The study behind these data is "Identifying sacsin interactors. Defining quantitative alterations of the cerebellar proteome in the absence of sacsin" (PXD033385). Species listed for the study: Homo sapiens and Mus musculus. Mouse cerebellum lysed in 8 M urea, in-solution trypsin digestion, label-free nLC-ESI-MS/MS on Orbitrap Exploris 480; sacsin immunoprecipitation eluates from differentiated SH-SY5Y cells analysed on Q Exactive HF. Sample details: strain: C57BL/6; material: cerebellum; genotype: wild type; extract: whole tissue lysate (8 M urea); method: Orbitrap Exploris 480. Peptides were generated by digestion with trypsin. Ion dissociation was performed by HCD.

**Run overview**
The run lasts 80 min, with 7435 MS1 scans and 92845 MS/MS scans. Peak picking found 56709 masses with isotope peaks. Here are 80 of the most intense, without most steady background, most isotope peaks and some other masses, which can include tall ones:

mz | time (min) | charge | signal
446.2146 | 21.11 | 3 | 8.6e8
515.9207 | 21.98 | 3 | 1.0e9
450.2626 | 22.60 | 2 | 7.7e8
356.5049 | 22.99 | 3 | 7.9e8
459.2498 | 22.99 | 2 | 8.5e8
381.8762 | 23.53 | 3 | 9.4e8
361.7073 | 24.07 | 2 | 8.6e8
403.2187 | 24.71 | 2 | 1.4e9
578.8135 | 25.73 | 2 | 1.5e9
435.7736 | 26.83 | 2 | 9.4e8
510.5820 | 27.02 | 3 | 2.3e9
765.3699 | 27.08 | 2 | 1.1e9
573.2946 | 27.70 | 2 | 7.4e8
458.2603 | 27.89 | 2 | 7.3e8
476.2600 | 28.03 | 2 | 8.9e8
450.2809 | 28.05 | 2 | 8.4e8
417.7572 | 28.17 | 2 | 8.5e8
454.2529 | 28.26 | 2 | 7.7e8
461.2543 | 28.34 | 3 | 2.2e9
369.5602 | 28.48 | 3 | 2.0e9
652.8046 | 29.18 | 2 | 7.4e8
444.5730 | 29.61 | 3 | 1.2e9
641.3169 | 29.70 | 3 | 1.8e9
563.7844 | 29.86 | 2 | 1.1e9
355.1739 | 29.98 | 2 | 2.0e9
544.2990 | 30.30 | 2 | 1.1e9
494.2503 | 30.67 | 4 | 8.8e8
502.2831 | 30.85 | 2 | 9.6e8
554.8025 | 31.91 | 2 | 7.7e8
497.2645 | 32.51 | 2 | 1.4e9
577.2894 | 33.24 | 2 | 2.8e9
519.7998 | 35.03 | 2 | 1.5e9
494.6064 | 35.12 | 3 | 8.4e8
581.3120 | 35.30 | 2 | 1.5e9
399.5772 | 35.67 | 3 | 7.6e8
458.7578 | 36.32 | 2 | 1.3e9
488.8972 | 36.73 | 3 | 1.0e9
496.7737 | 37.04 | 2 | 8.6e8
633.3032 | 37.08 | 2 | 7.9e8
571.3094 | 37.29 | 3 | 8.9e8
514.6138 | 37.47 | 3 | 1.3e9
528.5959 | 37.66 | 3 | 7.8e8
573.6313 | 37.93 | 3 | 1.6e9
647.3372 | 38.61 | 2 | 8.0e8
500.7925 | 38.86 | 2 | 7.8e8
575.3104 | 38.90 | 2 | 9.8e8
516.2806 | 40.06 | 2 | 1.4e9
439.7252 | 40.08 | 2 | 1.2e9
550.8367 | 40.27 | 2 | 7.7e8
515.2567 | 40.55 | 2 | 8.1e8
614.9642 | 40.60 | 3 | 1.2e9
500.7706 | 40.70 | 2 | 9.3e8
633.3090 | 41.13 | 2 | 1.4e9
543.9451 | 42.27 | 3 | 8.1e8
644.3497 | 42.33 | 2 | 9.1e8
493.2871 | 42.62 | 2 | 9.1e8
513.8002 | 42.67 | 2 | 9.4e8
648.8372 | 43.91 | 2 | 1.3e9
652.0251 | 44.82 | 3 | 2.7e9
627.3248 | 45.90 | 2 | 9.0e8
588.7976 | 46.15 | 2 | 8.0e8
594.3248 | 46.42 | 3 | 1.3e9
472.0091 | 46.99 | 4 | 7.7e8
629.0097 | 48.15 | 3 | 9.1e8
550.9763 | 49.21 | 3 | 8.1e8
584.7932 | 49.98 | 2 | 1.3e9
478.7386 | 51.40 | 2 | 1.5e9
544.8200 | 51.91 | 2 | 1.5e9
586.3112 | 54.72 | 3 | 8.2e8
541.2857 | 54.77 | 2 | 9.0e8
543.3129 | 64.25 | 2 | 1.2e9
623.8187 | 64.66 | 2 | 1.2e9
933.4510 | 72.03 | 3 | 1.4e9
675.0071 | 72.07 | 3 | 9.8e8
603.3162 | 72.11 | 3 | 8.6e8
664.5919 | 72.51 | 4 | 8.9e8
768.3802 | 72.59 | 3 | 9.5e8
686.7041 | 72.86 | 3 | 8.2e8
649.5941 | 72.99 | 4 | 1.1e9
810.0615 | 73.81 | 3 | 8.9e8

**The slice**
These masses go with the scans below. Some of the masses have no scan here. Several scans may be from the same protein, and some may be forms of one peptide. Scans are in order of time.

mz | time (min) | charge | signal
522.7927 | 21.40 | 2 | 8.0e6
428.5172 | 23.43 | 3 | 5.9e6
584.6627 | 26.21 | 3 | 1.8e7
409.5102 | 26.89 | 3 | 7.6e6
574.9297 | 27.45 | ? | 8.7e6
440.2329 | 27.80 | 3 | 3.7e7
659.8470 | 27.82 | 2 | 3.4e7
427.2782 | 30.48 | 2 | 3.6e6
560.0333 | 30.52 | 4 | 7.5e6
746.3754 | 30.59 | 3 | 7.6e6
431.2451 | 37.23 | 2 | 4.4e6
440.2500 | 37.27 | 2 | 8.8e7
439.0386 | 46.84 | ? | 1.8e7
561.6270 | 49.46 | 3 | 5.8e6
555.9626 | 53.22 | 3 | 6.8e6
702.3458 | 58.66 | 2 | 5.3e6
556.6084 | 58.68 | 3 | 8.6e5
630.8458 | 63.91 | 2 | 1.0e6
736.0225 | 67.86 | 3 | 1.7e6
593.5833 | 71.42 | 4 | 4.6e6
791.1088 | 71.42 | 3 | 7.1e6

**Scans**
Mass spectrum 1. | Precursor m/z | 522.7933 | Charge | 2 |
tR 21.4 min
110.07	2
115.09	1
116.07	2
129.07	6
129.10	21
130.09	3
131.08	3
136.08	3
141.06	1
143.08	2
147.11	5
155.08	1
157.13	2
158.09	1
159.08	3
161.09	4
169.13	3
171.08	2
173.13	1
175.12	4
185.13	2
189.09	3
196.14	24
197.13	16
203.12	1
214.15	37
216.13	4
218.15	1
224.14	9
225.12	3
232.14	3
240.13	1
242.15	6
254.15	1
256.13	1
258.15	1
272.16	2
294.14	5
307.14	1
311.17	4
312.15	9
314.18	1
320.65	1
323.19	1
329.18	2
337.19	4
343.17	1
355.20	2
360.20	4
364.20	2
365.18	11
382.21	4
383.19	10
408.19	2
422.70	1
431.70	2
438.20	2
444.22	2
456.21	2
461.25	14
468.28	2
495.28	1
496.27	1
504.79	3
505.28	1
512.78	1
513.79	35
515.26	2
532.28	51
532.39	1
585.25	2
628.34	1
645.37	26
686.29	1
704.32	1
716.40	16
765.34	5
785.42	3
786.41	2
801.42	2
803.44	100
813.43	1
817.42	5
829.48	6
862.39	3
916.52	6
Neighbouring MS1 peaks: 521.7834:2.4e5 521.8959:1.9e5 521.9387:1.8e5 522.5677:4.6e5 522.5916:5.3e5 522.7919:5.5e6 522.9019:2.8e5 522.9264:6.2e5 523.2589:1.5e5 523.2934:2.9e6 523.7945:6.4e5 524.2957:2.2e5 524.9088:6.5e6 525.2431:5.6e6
Suggested sequence: QISAIATQGR (0.99)
Source protein: Contactin-associated protein-like 2 (Cntnap2, Q9CPW0)
Annotation: y1 = 175.12; y2 = 232.14; y3 = 360.20; y4 = 461.25; y5 = 532.28; y6 = 645.37; y6 2+ = 323.19; y7 = 716.40; y8 = 803.44; y9 = 916.52; b2 = 242.15; b3 = 329.18; y1-NH3 = 158.09; y3-NH3 = 343.17; y4-NH3 = 444.22; y5-NH3 = 515.26; y6-NH3 = 628.34; y6-H2O 2+ = 314.18; y8-H2O = 785.42; y8-NH3 = 786.41; b2-H2O = 224.14; b2-NH3 = 225.12; b3-H2O = 311.17; b3-NH3 = 312.15; b4-H2O = 382.21; b4-NH3 = 383.19; b5-NH3 = 496.27; a2 = 214.15; p-H2O 2+ = 513.79; int SA-CO = 131.08; int SA-H2O = 141.06; int AI-CO = 157.13; int SA = 159.08; int AI = 185.13; int ISA-H2O = 254.15; int ISA = 272.16

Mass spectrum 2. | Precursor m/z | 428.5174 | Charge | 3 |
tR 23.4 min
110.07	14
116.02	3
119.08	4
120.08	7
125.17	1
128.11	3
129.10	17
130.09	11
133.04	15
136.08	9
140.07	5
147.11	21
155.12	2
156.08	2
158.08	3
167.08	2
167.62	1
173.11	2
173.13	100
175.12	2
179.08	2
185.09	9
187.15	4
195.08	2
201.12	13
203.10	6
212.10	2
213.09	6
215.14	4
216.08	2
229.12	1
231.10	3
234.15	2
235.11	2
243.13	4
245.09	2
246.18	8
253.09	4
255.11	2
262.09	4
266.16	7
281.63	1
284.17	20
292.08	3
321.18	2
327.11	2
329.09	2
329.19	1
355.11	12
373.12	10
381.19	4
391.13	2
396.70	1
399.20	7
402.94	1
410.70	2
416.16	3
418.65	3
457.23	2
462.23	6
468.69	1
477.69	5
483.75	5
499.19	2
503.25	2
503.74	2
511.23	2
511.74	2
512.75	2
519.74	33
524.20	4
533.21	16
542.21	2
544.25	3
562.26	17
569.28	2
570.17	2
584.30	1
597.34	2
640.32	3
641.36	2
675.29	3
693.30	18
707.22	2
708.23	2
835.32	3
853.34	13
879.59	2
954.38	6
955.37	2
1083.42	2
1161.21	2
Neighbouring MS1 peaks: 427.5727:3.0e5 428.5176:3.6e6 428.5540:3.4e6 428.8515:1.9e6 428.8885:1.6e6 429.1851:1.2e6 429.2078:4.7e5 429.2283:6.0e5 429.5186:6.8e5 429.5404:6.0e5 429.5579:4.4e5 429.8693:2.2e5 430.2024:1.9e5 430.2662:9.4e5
Suggested sequence: SLETC(+57.02)MYDHK (0.99)
Source protein: Cytoplasmic dynein 1 heavy chain 1 (Dync1h1, Q9JHU4)
Annotation: y1 = 147.11; y2 = 284.17; y3 = 399.20; y4 = 562.26; y4 2+ = 281.63; y5 = 693.30; y6 = 853.34; y7 = 954.38; y7 2+ = 477.69; y8 = 1083.42; y8 2+ = 542.21; b2 = 201.12; y1-H2O = 129.10; y1-NH3 = 130.09; y2-H2O = 266.16; y3-H2O = 381.19; y4-H2O = 544.25; y5-H2O = 675.29; y6-H2O = 835.32; y6-NH3 2+ = 418.65; y7-H2O 2+ = 468.69; y8-H2O 2+ = 533.21; a2 = 173.13; int ET-CO = 203.10; int ET-H2O = 213.09; int LE-CO = 215.14; int ET = 231.10; int LE = 243.13; int DH = 253.09; int TC(+57.02) = 262.09; int C(+57.02)M = 292.08; int ETC(+57.02)-H2O = 373.12; int ETC(+57.02) = 391.13; int YDH = 416.16; imm(H) = 110.07; imm(C(cam)) = 133.04; imm(Y) = 136.08

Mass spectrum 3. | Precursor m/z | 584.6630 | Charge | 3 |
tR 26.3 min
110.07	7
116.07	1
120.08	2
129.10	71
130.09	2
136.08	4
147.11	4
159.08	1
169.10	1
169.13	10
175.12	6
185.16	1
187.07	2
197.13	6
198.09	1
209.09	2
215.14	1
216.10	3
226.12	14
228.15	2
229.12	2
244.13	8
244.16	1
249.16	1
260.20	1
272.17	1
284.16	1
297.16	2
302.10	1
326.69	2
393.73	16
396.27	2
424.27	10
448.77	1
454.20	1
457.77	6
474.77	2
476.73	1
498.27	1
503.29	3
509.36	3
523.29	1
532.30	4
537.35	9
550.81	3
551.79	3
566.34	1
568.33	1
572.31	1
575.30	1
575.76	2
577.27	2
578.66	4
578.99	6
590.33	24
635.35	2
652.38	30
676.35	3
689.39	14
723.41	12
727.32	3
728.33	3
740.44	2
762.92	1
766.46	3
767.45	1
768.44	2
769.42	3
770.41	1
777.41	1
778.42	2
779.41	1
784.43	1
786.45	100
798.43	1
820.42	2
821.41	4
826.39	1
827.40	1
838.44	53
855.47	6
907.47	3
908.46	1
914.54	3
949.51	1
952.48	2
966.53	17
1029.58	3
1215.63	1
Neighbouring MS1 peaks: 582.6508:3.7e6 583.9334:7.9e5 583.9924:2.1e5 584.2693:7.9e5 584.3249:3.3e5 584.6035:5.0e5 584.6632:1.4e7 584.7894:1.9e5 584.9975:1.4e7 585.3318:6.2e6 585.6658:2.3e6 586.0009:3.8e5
Suggested sequence: RAPVIDADKPVSSQLR (0.99)
Source protein: Cytoplasmic dynein 1 heavy chain 1 (Dync1h1, Q9JHU4)
Annotation: y1 = 175.12; y4 = 503.29; y5 = 590.33; y6 = 689.39; y7 = 786.45; y7 2+ = 393.73; y8 = 914.54; y8 2+ = 457.77; y9 = 1029.58; y10 2+ = 550.81; y11 = 1215.63; y14 2+ = 762.92; y15 2+ = 798.43; b2 = 228.15; b4 = 424.27; b5 = 537.35; b6 = 652.38; b6 2+ = 326.69; b7 = 723.41; b8 = 838.44; b9 = 966.53; b10 2+ = 532.30; y5-H2O = 572.31; y7-H2O = 768.44; y7-NH3 = 769.42; y8-H2O 2+ = 448.77; b6-NH3 = 635.35; b8-H2O = 820.42; b8-NH3 = 821.41; b9-NH3 = 949.51; b9-H2O 2+ = 474.77; b10-H2O 2+ = 523.29; a4 = 396.27; a5 = 509.36; p-H2O 3+ = 578.66; p-NH3 3+ = 578.99; int DA-CO = 159.08; int AP = 169.10; int PV-CO = 169.13; int DA = 187.07; int PV = 197.13; int SQ-H2O = 198.09; int SQ = 216.10; int ID = 229.12; int DK = 244.13; int PVS = 284.16; int DAD = 302.10

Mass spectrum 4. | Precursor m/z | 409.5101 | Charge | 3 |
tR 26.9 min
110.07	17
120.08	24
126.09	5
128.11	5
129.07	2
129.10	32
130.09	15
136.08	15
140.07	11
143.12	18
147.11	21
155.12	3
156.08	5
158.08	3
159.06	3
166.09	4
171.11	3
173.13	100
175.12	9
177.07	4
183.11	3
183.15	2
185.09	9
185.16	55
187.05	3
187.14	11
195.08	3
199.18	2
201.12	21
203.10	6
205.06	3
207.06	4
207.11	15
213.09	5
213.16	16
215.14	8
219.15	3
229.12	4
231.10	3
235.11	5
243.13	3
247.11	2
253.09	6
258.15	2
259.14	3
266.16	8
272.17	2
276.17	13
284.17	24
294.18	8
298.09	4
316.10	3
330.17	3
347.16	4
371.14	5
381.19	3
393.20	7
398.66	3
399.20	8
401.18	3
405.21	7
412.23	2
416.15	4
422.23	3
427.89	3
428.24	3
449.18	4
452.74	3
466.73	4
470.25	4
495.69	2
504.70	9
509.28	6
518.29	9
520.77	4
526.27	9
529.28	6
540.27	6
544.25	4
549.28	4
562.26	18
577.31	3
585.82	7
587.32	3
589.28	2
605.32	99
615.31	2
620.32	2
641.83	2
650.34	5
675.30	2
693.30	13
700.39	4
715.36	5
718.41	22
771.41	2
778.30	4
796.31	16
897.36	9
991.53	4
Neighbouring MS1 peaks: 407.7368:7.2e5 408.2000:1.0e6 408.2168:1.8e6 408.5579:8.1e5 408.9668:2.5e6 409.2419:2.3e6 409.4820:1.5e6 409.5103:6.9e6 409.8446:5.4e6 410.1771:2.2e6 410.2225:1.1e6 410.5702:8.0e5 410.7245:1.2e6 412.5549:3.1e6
Compared with scan 2, this peptide measures about 57.02 Da lighter. Shared peaks include that scan's b2, y1, y2, y3, y4 and y5. Moved by the same mass, divided by the ion's charge: that scan's y6 to 796.31, y7 to 897.36, y7 2+ to 449.18.
Suggested sequence: SLETCMYDHK (0.99)
Source protein: Cytoplasmic dynein 1 heavy chain 1 (Dync1h1, Q9JHU4)
Annotation: y1 = 147.11; y2 = 284.17; y3 = 399.20; y4 = 562.26; y5 = 693.30; y5 2+ = 347.16; y6 = 796.31; y6 2+ = 398.66; y7 = 897.36; y7 2+ = 449.18; b2 = 201.12; b3 = 330.17; y1-H2O = 129.10; y1-NH3 = 130.09; y2-H2O = 266.16; y3-H2O = 381.19; y4-H2O = 544.25; y5-H2O = 675.30; y6-H2O = 778.30; y8-H2O 2+ = 504.70; b2-H2O = 183.11; a2 = 173.13; int YDH = 416.15; imm(H) = 110.07; imm(Y) = 136.08

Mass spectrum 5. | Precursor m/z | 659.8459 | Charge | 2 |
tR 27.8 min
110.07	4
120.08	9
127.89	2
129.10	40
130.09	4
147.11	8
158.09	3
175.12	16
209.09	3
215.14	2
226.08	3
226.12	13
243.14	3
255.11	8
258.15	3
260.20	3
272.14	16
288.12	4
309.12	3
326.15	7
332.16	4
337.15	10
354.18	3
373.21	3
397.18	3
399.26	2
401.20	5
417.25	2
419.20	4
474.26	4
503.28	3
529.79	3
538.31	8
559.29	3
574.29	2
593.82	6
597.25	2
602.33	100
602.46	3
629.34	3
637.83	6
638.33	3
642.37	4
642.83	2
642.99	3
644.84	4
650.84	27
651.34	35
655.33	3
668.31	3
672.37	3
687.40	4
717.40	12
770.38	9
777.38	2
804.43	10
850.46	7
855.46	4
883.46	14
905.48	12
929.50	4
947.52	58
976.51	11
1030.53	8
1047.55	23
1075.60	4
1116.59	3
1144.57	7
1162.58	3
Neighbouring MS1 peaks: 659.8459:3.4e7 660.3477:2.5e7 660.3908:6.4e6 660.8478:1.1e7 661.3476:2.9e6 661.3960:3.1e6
Suggested sequence: DRAATSPALFNR (0.99)
Source protein: Cytoplasmic dynein 1 heavy chain 1 (Dync1h1, Q9JHU4)
Annotation: y1 = 175.12; y6 = 717.40; y7 = 804.43; y8 = 905.48; y9 = 976.51; y10 = 1047.55; y11 2+ = 602.33; b2 = 272.14; b8 = 770.38; b9 = 883.46; b10 = 1030.53; b11 = 1144.57; y1-NH3 = 158.09; y3-NH3 = 419.20; y11-NH3 2+ = 593.82; b2-NH3 = 255.11; b3-NH3 = 326.15; b4-NH3 = 397.18; p-H2O 2+ = 650.84; p-NH3 2+ = 651.34; imm(F) = 120.08

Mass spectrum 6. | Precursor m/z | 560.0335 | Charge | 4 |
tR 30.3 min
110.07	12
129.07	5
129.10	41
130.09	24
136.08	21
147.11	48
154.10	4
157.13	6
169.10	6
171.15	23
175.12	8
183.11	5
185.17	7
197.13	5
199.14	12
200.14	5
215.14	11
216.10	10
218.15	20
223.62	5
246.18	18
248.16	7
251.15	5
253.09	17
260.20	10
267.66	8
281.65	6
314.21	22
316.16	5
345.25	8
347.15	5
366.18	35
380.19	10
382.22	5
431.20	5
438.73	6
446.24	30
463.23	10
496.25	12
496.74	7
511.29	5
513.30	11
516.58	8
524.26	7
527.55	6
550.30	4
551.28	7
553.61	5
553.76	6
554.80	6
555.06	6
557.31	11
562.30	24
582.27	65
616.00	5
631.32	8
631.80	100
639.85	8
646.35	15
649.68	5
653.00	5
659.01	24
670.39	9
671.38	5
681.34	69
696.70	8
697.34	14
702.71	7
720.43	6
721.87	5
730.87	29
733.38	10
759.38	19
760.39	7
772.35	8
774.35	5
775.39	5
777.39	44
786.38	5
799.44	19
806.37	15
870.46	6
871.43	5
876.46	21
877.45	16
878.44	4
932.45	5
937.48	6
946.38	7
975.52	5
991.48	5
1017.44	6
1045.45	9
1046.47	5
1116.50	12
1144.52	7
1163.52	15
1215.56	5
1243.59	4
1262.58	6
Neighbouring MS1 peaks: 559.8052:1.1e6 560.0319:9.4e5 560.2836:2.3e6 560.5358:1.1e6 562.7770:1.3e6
Suggested sequence: DHLPVSQVVVGDTDRQGSEAK (0.99)
Source protein: Contactin-associated protein-like 2 (Cntnap2, Q9CPW0)
Annotation: y1 = 147.11; y2 = 218.15; y7 = 775.39; y9 = 991.48; y9 2+ = 496.25; y10 2+ = 553.76; y11 = 1163.52; y11 2+ = 582.27; y12 = 1262.58; y12 2+ = 631.80; y13 2+ = 681.34; y14 2+ = 730.87; b2 = 253.09; b3 = 366.18; b4 = 463.23; b5 = 562.30; b5 2+ = 281.65; b7 = 777.39; b8 = 876.46; b8 2+ = 438.73; b9 = 975.52; y1-H2O = 129.10; y1-NH3 = 130.09; y2-H2O = 200.14; y14-H2O 2+ = 721.87; y15-NH3 2+ = 786.38; b6-H2O = 631.32; b6-H2O 2+ = 316.16; b7-H2O = 759.38; b7-H2O 2+ = 380.19; b11-H2O 2+ = 557.31; int VV-CO = 171.15; int PV = 197.13; int VV = 199.14; int SQ = 216.10; int HL = 251.15; int PVSQV = 511.29; imm(H) = 110.07

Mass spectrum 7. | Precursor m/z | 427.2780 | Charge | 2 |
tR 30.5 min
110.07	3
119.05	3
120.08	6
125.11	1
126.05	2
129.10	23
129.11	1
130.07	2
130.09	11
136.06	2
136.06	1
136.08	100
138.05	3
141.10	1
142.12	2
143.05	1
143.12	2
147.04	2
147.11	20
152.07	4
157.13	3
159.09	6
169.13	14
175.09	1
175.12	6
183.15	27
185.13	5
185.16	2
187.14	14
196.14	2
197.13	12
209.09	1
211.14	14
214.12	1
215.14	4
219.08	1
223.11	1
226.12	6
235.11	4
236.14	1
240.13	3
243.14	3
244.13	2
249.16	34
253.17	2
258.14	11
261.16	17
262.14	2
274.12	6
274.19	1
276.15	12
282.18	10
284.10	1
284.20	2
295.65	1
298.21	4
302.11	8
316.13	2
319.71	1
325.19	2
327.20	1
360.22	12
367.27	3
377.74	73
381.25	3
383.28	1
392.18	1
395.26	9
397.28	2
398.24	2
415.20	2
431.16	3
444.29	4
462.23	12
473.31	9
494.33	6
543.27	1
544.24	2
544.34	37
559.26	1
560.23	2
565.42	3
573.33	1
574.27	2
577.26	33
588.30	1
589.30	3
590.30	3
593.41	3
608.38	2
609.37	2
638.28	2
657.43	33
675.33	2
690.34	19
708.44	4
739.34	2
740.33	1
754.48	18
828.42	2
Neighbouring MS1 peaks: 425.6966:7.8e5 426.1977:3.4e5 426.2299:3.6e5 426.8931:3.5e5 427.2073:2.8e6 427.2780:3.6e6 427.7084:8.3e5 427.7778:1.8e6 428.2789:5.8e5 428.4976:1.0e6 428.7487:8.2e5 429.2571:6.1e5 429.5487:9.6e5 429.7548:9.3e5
Suggested sequence: VPLAIVNK (0.98)
Source protein: Cytoplasmic dynein 1 heavy chain 1 (Dync1h1, Q9JHU4)
Annotation: y1 = 147.11; y2 = 261.16; y3 = 360.22; y4 = 473.31; y5 = 544.34; y6 = 657.43; y7 = 754.48; y7 2+ = 377.74; b2 = 197.13; b4 = 381.25; b5 = 494.33; y1-H2O = 129.10; y1-NH3 = 130.09; y2-NH3 = 244.13; a2 = 169.13; int PLA = 282.18; int AIV = 284.20; int LAI = 298.21; int IVN = 327.20; int PLAI = 395.26; int LAIV = 397.28; int AIVN = 398.24; int PLAIVN = 608.38

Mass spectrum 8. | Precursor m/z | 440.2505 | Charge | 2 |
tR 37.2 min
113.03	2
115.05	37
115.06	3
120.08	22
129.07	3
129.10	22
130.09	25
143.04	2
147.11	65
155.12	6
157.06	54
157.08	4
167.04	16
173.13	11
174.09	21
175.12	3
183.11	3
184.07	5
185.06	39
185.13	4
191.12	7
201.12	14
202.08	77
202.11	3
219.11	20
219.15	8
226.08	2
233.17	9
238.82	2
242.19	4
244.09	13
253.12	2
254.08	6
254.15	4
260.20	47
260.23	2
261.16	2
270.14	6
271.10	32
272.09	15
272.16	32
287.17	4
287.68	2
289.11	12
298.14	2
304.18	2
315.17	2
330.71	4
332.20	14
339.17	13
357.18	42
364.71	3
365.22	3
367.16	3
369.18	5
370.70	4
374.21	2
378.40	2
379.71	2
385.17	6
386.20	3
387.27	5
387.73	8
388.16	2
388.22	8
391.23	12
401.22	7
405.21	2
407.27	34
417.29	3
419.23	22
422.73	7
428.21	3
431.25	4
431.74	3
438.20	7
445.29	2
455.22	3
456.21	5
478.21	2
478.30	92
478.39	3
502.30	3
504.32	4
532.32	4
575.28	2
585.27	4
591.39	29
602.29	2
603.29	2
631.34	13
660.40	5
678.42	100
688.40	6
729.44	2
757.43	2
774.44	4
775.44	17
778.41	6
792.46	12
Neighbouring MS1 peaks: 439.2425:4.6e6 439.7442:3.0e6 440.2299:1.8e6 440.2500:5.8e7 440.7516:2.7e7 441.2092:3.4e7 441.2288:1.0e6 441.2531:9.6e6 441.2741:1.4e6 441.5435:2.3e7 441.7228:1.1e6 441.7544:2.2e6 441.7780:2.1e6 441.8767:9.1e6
Suggested sequence: SNSLAFIK (0.99)
Source protein: Cytoplasmic dynein 1 heavy chain 1 (Dync1h1, Q9JHU4)
Annotation: y1 = 147.11; y2 = 260.20; y3 = 407.27; y4 = 478.30; y5 = 591.39; y6 = 678.42; y7 = 792.46; b2 = 202.08; b3 = 289.11; y1-H2O = 129.10; y1-NH3 = 130.09; y2-H2O = 242.19; y5-NH3 2+ = 287.68; y6-H2O = 660.40; y6-H2O 2+ = 330.71; y7-H2O = 774.44; y7-NH3 = 775.44; y7-H2O 2+ = 387.73; y7-NH3 2+ = 388.22; b2-H2O = 184.07; b2-NH3 = 185.06; b3-H2O = 271.10; b3-NH3 = 272.09; b4-NH3 = 385.17; b5-H2O = 455.22; b5-NH3 = 456.21; b6-H2O = 602.29; a2 = 174.09; p-H2O 2+ = 431.25; p-NH3 2+ = 431.74; int SL-CO = 173.13; int SL-H2O = 183.11; int LA = 185.13; int AF-CO = 191.12; int SL = 201.12; int AF = 219.11; int FI-CO = 233.17; int SLA-H2O = 254.15; int FI = 261.16; int SLA = 272.16; int NSL = 315.17; int LAF = 332.20; int NSLA = 386.20; int SLAF = 419.23; imm(F) = 120.08

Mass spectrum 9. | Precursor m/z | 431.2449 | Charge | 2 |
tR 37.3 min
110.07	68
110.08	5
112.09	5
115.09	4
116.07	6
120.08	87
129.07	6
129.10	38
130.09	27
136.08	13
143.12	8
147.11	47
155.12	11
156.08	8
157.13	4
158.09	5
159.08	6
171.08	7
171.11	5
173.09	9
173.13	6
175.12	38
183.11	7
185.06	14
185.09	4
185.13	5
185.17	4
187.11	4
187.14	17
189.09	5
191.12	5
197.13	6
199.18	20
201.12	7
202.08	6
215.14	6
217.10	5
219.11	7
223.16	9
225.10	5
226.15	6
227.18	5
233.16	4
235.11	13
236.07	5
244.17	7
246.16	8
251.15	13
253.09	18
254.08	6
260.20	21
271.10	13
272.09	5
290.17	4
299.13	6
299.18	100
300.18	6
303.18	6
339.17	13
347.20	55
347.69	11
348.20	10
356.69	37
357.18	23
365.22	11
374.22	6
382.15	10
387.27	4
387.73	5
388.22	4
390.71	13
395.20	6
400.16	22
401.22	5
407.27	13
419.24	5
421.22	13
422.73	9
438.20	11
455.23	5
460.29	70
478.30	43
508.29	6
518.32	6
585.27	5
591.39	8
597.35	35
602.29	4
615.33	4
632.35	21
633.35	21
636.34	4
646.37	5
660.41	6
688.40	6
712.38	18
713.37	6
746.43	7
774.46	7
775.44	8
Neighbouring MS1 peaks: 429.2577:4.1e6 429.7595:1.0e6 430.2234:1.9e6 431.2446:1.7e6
Against scan 8, this peptide measures about 18.01 Da lighter. Shared peaks include that scan's b2, y1, y2, y3, y4 and y5. Shifted by that mass: scan 8's b3 to 271.10, y6 to 660.41, y7 to 774.46.
Suggested sequence: SNS(-18.01)LAFIK (0.90)
Source protein: Cytoplasmic dynein 1 heavy chain 1 (Dync1h1, Q9JHU4)
Annotation: y1 = 147.11; y2 = 260.20; y3 = 407.27; y4 = 478.30; y5 = 591.39; y6 = 660.41; y7 = 774.46; y7 2+ = 387.73; b2 = 202.08; b3 = 271.10; b5 = 455.23; b6 = 602.29; y1-H2O = 129.10; y1-NH3 = 130.09; b2-NH3 = 185.06; b3-H2O = 253.09; b3-NH3 = 254.08; b5-NH3 = 438.20; b6-NH3 = 585.27; p-NH3 2+ = 422.73; imm(F) = 120.08

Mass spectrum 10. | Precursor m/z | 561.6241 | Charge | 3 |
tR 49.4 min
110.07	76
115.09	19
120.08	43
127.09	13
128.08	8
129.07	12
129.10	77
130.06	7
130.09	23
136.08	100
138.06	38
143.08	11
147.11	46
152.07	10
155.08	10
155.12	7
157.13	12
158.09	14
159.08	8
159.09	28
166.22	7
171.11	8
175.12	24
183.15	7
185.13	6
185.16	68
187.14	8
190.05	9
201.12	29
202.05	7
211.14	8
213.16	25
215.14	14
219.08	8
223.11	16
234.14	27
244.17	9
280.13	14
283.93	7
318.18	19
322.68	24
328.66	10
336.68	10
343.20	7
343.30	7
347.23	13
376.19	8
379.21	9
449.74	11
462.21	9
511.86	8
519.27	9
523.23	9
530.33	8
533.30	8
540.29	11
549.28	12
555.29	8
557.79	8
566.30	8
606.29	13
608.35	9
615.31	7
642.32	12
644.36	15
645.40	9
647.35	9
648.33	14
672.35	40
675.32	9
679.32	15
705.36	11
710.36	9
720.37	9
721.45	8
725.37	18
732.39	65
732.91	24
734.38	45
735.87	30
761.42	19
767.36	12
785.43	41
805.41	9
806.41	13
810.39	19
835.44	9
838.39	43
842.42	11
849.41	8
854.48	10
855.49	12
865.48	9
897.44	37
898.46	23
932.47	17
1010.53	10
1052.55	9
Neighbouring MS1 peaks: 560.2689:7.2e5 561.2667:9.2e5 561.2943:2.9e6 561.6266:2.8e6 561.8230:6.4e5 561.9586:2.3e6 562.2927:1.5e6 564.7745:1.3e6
Suggested sequence: AM(+15.99)SRPILYSNWLSK isolated at M+1 (0.90)
Source protein: Cytoplasmic dynein 1 heavy chain 1 (Dync1h1, Q9JHU4)
Annotation: y1 = 147.11; y2 = 234.14; y3 = 347.23; y4 = 533.30; y5 = 647.35; y6 = 734.38; y7 = 897.44; y8 = 1010.53; y12 2+ = 732.39; b2 = 219.08; b4 = 462.21; b5 2+ = 280.13; b6 = 672.35; b6 2+ = 336.68; b7 = 785.43; y1-H2O = 129.10; y1-NH3 = 130.09; b2-CH4SO = 155.08; b6-CH4SO = 608.35; a6 = 644.36; p-H2O 3+ = 555.29; imm(Y) = 136.08; imm(W) = 159.09

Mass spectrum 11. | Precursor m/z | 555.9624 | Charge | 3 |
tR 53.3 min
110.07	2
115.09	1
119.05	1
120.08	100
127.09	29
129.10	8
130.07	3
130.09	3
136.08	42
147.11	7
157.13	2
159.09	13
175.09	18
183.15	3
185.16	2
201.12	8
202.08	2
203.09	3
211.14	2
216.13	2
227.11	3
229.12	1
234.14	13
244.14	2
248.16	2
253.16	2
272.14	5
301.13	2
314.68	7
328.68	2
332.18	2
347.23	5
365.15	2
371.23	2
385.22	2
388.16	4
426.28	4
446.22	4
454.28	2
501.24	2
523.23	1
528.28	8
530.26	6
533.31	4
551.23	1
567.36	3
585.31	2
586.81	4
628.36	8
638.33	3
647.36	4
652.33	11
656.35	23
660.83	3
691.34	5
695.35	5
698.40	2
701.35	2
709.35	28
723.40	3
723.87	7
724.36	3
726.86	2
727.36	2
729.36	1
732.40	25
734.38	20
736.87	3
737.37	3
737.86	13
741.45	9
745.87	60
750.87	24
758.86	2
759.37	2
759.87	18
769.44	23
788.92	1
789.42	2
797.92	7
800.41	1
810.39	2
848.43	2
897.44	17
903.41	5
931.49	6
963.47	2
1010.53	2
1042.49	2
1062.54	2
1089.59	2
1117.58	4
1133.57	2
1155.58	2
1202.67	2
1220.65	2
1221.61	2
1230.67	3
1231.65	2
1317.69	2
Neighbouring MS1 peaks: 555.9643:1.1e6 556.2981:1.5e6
Suggested sequence: AMSRPILYSNWLSK (0.99)
Source protein: Cytoplasmic dynein 1 heavy chain 1 (Dync1h1, Q9JHU4)
Annotation: y1 = 147.11; y2 = 234.14; y3 = 347.23; y4 = 533.31; y6 = 734.38; y7 = 897.44; y8 = 1010.53; y12 2+ = 732.40; y13 2+ = 797.92; b2 = 203.09; b4 = 446.22; b5 2+ = 272.14; b6 = 656.35; b6 2+ = 328.68; b7 = 769.44; b7 2+ = 385.22; b10 = 1133.57; y1-H2O = 129.10; y1-NH3 = 130.09; y2-H2O = 216.13; y12-H2O 2+ = 723.40; y13-H2O 2+ = 788.92; y13-NH3 2+ = 789.42; a2 = 175.09; a6 = 628.36; a7 = 741.45; int YSN = 365.15; int SNW = 388.16; int SNWL = 501.24; int YSNW = 551.23; imm(Y) = 136.08; imm(W) = 159.09

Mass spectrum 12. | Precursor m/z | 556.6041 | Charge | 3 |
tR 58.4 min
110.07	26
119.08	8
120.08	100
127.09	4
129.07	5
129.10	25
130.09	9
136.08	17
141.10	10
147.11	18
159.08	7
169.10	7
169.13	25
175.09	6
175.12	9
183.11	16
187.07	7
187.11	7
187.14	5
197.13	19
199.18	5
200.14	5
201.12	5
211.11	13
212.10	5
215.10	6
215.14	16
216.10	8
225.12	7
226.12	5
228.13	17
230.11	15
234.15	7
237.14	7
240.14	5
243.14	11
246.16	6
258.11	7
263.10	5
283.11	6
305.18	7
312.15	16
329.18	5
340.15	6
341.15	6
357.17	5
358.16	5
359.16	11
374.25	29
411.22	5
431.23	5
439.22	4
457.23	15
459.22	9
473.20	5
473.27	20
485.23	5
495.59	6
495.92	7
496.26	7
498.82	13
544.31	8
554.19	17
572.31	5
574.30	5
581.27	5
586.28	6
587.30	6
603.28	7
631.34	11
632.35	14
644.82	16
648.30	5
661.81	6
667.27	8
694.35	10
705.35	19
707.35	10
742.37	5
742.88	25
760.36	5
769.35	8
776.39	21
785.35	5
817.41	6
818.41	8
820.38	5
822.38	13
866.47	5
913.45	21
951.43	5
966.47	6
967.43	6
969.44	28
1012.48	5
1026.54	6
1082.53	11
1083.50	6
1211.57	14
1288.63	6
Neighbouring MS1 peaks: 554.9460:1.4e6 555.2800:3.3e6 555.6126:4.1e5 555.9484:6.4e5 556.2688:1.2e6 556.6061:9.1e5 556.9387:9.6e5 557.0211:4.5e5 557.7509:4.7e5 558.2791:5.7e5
Suggested sequence: LNTQEIFDDW(+31.99)ARK (0.85); or something unlisted (0.15)
Source protein: Cytoplasmic dynein 1 heavy chain 1 (Dync1h1, Q9JHU4)
Annotation: y1 = 147.11; y3 = 374.25; y5 = 707.35; y6 = 822.38; y7 = 969.44; y7 2+ = 485.23; y8 = 1082.53; y9 = 1211.57; b2 = 228.13; b3 = 329.18; b5 = 586.28; y1-H2O = 129.10; y1-NH3 = 130.09; y7-H2O = 951.43; y10-NH3 2+ = 661.81; y12-NH3 2+ = 769.35; b2-NH3 = 211.11; b3-NH3 = 312.15; b4-H2O = 439.22; a2 = 200.14; int TQE-H2O = 341.15; int TQE = 359.16; int NTQE = 473.20; imm(F) = 120.08

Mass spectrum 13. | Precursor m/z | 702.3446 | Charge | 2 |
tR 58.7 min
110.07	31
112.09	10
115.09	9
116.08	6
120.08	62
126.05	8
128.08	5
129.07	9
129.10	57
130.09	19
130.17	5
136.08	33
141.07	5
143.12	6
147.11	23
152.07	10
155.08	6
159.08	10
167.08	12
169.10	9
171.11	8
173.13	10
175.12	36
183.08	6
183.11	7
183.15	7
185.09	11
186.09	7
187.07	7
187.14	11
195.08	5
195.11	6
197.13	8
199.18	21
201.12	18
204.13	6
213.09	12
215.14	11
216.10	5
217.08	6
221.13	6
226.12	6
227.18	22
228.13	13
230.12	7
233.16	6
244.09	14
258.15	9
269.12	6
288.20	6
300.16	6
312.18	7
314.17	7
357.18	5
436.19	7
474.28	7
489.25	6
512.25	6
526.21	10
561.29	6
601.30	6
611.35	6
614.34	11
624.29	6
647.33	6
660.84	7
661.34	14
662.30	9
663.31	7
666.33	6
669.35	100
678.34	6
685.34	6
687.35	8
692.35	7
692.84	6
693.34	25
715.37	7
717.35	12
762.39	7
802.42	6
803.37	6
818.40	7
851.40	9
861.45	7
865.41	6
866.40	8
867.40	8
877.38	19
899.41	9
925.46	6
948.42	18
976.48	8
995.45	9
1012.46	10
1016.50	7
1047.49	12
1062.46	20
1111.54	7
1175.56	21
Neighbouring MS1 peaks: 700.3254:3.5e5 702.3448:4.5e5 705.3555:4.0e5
Suggested sequence: QDLADVVQVCEGK (0.90)
Source protein: Cytoplasmic dynein 1 heavy chain 1 (Dync1h1, Q9JHU4)
Annotation: y1 = 147.11; y2 = 204.13; y4 = 436.19; y6 = 663.31; y7 = 762.39; y8 = 861.45; y9 = 976.48; b2 = 244.09; b3 = 357.18; y1-H2O = 129.10; y1-NH3 = 130.09; b5-NH3 = 526.21; b6-H2O = 624.29; a2 = 216.10; p-H2O 2+ = 693.34

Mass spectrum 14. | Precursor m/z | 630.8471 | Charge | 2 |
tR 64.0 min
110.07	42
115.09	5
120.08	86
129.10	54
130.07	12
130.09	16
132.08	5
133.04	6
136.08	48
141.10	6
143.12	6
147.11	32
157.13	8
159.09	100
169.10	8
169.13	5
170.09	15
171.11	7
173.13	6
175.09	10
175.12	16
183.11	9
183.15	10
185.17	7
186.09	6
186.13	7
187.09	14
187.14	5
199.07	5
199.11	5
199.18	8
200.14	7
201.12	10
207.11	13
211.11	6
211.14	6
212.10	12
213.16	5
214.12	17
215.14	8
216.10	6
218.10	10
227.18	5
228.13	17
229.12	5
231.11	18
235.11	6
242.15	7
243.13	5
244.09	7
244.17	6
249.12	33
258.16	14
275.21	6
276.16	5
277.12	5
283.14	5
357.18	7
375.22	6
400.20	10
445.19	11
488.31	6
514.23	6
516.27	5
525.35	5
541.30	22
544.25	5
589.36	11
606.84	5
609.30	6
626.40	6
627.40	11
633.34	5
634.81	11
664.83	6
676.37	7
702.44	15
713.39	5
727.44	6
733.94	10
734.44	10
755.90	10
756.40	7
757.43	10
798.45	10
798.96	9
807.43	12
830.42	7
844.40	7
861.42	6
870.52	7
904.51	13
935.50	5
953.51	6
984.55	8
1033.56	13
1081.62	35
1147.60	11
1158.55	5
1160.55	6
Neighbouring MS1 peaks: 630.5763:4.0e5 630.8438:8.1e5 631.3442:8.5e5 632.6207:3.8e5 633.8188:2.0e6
Suggested sequence: INEW(+15.99)LTLVEK (0.90)
Source protein: Cytoplasmic dynein 1 heavy chain 1 (Dync1h1, Q9JHU4)
Annotation: y1 = 147.11; y2 = 276.16; y3 = 375.22; y4 = 488.31; y5 = 589.36; y6 = 702.44; y7 = 904.51; y8 = 1033.56; y9 = 1147.60; b2 = 228.13; b3 = 357.18; y1-H2O = 129.10; y1-NH3 = 130.09; b2-NH3 = 211.11; a2 = 200.14; imm(W) = 159.09

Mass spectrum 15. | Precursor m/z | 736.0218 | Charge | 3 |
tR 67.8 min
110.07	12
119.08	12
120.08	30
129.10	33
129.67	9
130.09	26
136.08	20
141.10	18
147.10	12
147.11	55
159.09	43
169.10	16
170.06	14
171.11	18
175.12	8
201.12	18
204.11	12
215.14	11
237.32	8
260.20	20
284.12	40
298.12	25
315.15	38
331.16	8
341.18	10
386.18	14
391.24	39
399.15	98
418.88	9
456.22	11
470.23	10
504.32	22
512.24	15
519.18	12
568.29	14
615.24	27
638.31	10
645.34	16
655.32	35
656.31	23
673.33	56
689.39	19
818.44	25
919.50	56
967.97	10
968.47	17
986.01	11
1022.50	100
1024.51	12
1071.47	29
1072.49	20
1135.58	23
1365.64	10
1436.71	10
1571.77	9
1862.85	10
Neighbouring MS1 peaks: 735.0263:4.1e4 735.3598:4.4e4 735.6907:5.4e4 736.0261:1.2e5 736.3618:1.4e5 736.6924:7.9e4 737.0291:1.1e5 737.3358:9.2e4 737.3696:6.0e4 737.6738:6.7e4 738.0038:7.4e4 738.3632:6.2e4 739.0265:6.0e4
Suggested sequence: WQASSLPADDLCTENAIMLK (0.99)
Source protein: Cytoplasmic dynein 1 heavy chain 1 (Dync1h1, Q9JHU4)
Annotation: y1 = 147.11; y2 = 260.20; y3 = 391.24; y4 = 504.32; y6 = 689.39; y7 = 818.44; y8 = 919.50; y9 = 1022.50; y10 = 1135.58; y10 2+ = 568.29; y12 = 1365.64; b2 = 315.15; b3 = 386.18; b6 = 673.33; b10 = 1071.47; y1-H2O = 129.10; y1-NH3 = 130.09; b2-NH3 = 298.12; b6-H2O = 655.32; b6-NH3 = 656.31; int PA-CO = 141.10; int PA = 169.10; int SL = 201.12; int PAD = 284.12; int PADD = 399.15; int PADDLC = 615.24; imm(W) = 159.09

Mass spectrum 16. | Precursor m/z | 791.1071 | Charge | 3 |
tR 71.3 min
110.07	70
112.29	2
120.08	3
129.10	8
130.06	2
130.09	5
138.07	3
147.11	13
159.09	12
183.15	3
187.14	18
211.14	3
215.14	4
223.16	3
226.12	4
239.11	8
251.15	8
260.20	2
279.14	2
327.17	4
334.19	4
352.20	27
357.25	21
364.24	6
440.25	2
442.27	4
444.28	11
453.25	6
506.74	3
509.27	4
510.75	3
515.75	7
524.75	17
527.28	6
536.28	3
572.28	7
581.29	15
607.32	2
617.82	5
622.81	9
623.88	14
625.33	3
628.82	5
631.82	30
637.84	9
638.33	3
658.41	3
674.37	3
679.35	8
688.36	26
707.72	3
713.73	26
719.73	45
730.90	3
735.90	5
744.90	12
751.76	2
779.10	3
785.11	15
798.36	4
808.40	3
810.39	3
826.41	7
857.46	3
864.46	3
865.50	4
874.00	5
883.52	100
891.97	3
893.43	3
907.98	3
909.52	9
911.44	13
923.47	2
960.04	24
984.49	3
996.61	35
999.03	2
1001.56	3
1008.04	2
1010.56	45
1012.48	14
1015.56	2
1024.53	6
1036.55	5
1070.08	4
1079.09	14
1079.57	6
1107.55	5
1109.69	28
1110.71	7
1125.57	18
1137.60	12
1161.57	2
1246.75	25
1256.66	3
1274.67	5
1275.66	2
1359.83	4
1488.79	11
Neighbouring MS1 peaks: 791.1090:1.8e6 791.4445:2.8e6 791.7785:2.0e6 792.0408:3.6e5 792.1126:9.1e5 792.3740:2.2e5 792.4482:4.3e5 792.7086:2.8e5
Suggested sequence: TLHTTASNWLHLIPQTLSPLK (0.99)
Source protein: Cytoplasmic dynein 1 heavy chain 1 (Dync1h1, Q9JHU4)
Annotation: y1 = 147.11; y2 = 260.20; y3 = 357.25; y4 = 444.28; y6 = 658.41; y8 = 883.52; y8 2+ = 442.27; y9 = 996.61; y10 = 1109.69; y11 = 1246.75; y11 2+ = 623.88; y12 = 1359.83; y15 2+ = 874.00; y16 2+ = 909.52; y17 2+ = 960.04; y18 2+ = 1010.56; y19 2+ = 1079.09; y19 3+ = 719.73; b2 = 215.14; b3 = 352.20; b4 = 453.25; b6 = 625.33; b8 = 826.41; b9 = 1012.48; b9 2+ = 506.74; b10 = 1125.57; b11 2+ = 631.82; b12 2+ = 688.36; b13 = 1488.79; b13 2+ = 744.90; b15 2+ = 857.46; b16 2+ = 907.98; b18 2+ = 1008.04; y1-H2O = 129.10; y1-NH3 = 130.09; y8-H2O = 865.50; y18-H2O 2+ = 1001.56; y19-H2O 2+ = 1070.08; b3-H2O = 334.19; b5-H2O = 536.28; b6-H2O = 607.32; b8-H2O = 808.40; b10-H2O = 1107.55; b11-H2O 2+ = 622.81; b12-H2O 2+ = 679.35; b13-H2O 2+ = 735.90; b18-H2O 2+ = 999.03; a2 = 187.14; a9 = 984.49; p-H2O 3+ = 785.11; int IP-CO = 183.15; int IP = 211.14; int LH-CO = 223.16; int PQ = 226.12; int HT = 239.11; int LH = 251.15; int PQT = 327.17; int LHL = 364.24; int IPQT = 440.25; int PQTLS = 527.28; imm(H) = 110.07; imm(W) = 159.09

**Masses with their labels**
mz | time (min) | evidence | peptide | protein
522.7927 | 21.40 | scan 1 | QISAIATQGR | Cntnap2
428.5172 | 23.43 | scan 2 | SLETC(+57.02)MYDHK | Dync1h1
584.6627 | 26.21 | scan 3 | RAPVIDADKPVSSQLR | Dync1h1
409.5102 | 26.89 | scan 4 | SLETCMYDHK | Dync1h1
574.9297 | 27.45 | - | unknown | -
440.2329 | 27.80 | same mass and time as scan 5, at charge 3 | DRAATSPALFNR | Dync1h1
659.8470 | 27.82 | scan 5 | DRAATSPALFNR | Dync1h1
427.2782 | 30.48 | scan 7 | VPLAIVNK | Dync1h1
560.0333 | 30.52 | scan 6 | DHLPVSQVVVGDTDRQGSEAK | Cntnap2
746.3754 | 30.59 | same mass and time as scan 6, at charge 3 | DHLPVSQVVVGDTDRQGSEAK | Cntnap2
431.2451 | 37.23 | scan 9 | SNS(-18.01)LAFIK | Dync1h1
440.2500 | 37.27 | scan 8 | SNSLAFIK | Dync1h1
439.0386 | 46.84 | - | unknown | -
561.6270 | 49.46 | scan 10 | AM(+15.99)SRPILYSNWLSK isolated at M+1 | Dync1h1
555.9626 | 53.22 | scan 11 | AMSRPILYSNWLSK | Dync1h1
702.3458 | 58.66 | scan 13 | QDLADVVQVCEGK | Dync1h1
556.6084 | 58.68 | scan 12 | LNTQEIFDDW(+31.99)ARK | Dync1h1
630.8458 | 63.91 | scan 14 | INEW(+15.99)LTLVEK | Dync1h1
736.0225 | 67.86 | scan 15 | WQASSLPADDLCTENAIMLK | Dync1h1
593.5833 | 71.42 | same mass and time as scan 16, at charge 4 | TLHTTASNWLHLIPQTLSPLK | Dync1h1
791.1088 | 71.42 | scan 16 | TLHTTASNWLHLIPQTLSPLK | Dync1h1

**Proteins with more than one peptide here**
- Scans 1 and 6: 2 peptides of Contactin-associated protein-like 2 (Cntnap2, Q9CPW0). These scans cover residues 94-103 and 763-783 of its 1332 residues.
- Scans 2, 3, 4, 5, 7, 8, 9, 10, 11, 12, 13, 14, 15 and 16: 11 peptides of Cytoplasmic dynein 1 heavy chain 1 (Dync1h1, Q9JHU4). These scans cover residues 111-134, 691-703, 758-765, 861-870, 1696-1705, 2864-2877, 3075-3086, 3560-3579, 4377-4397 and 4427-4439 of its 4644 residues.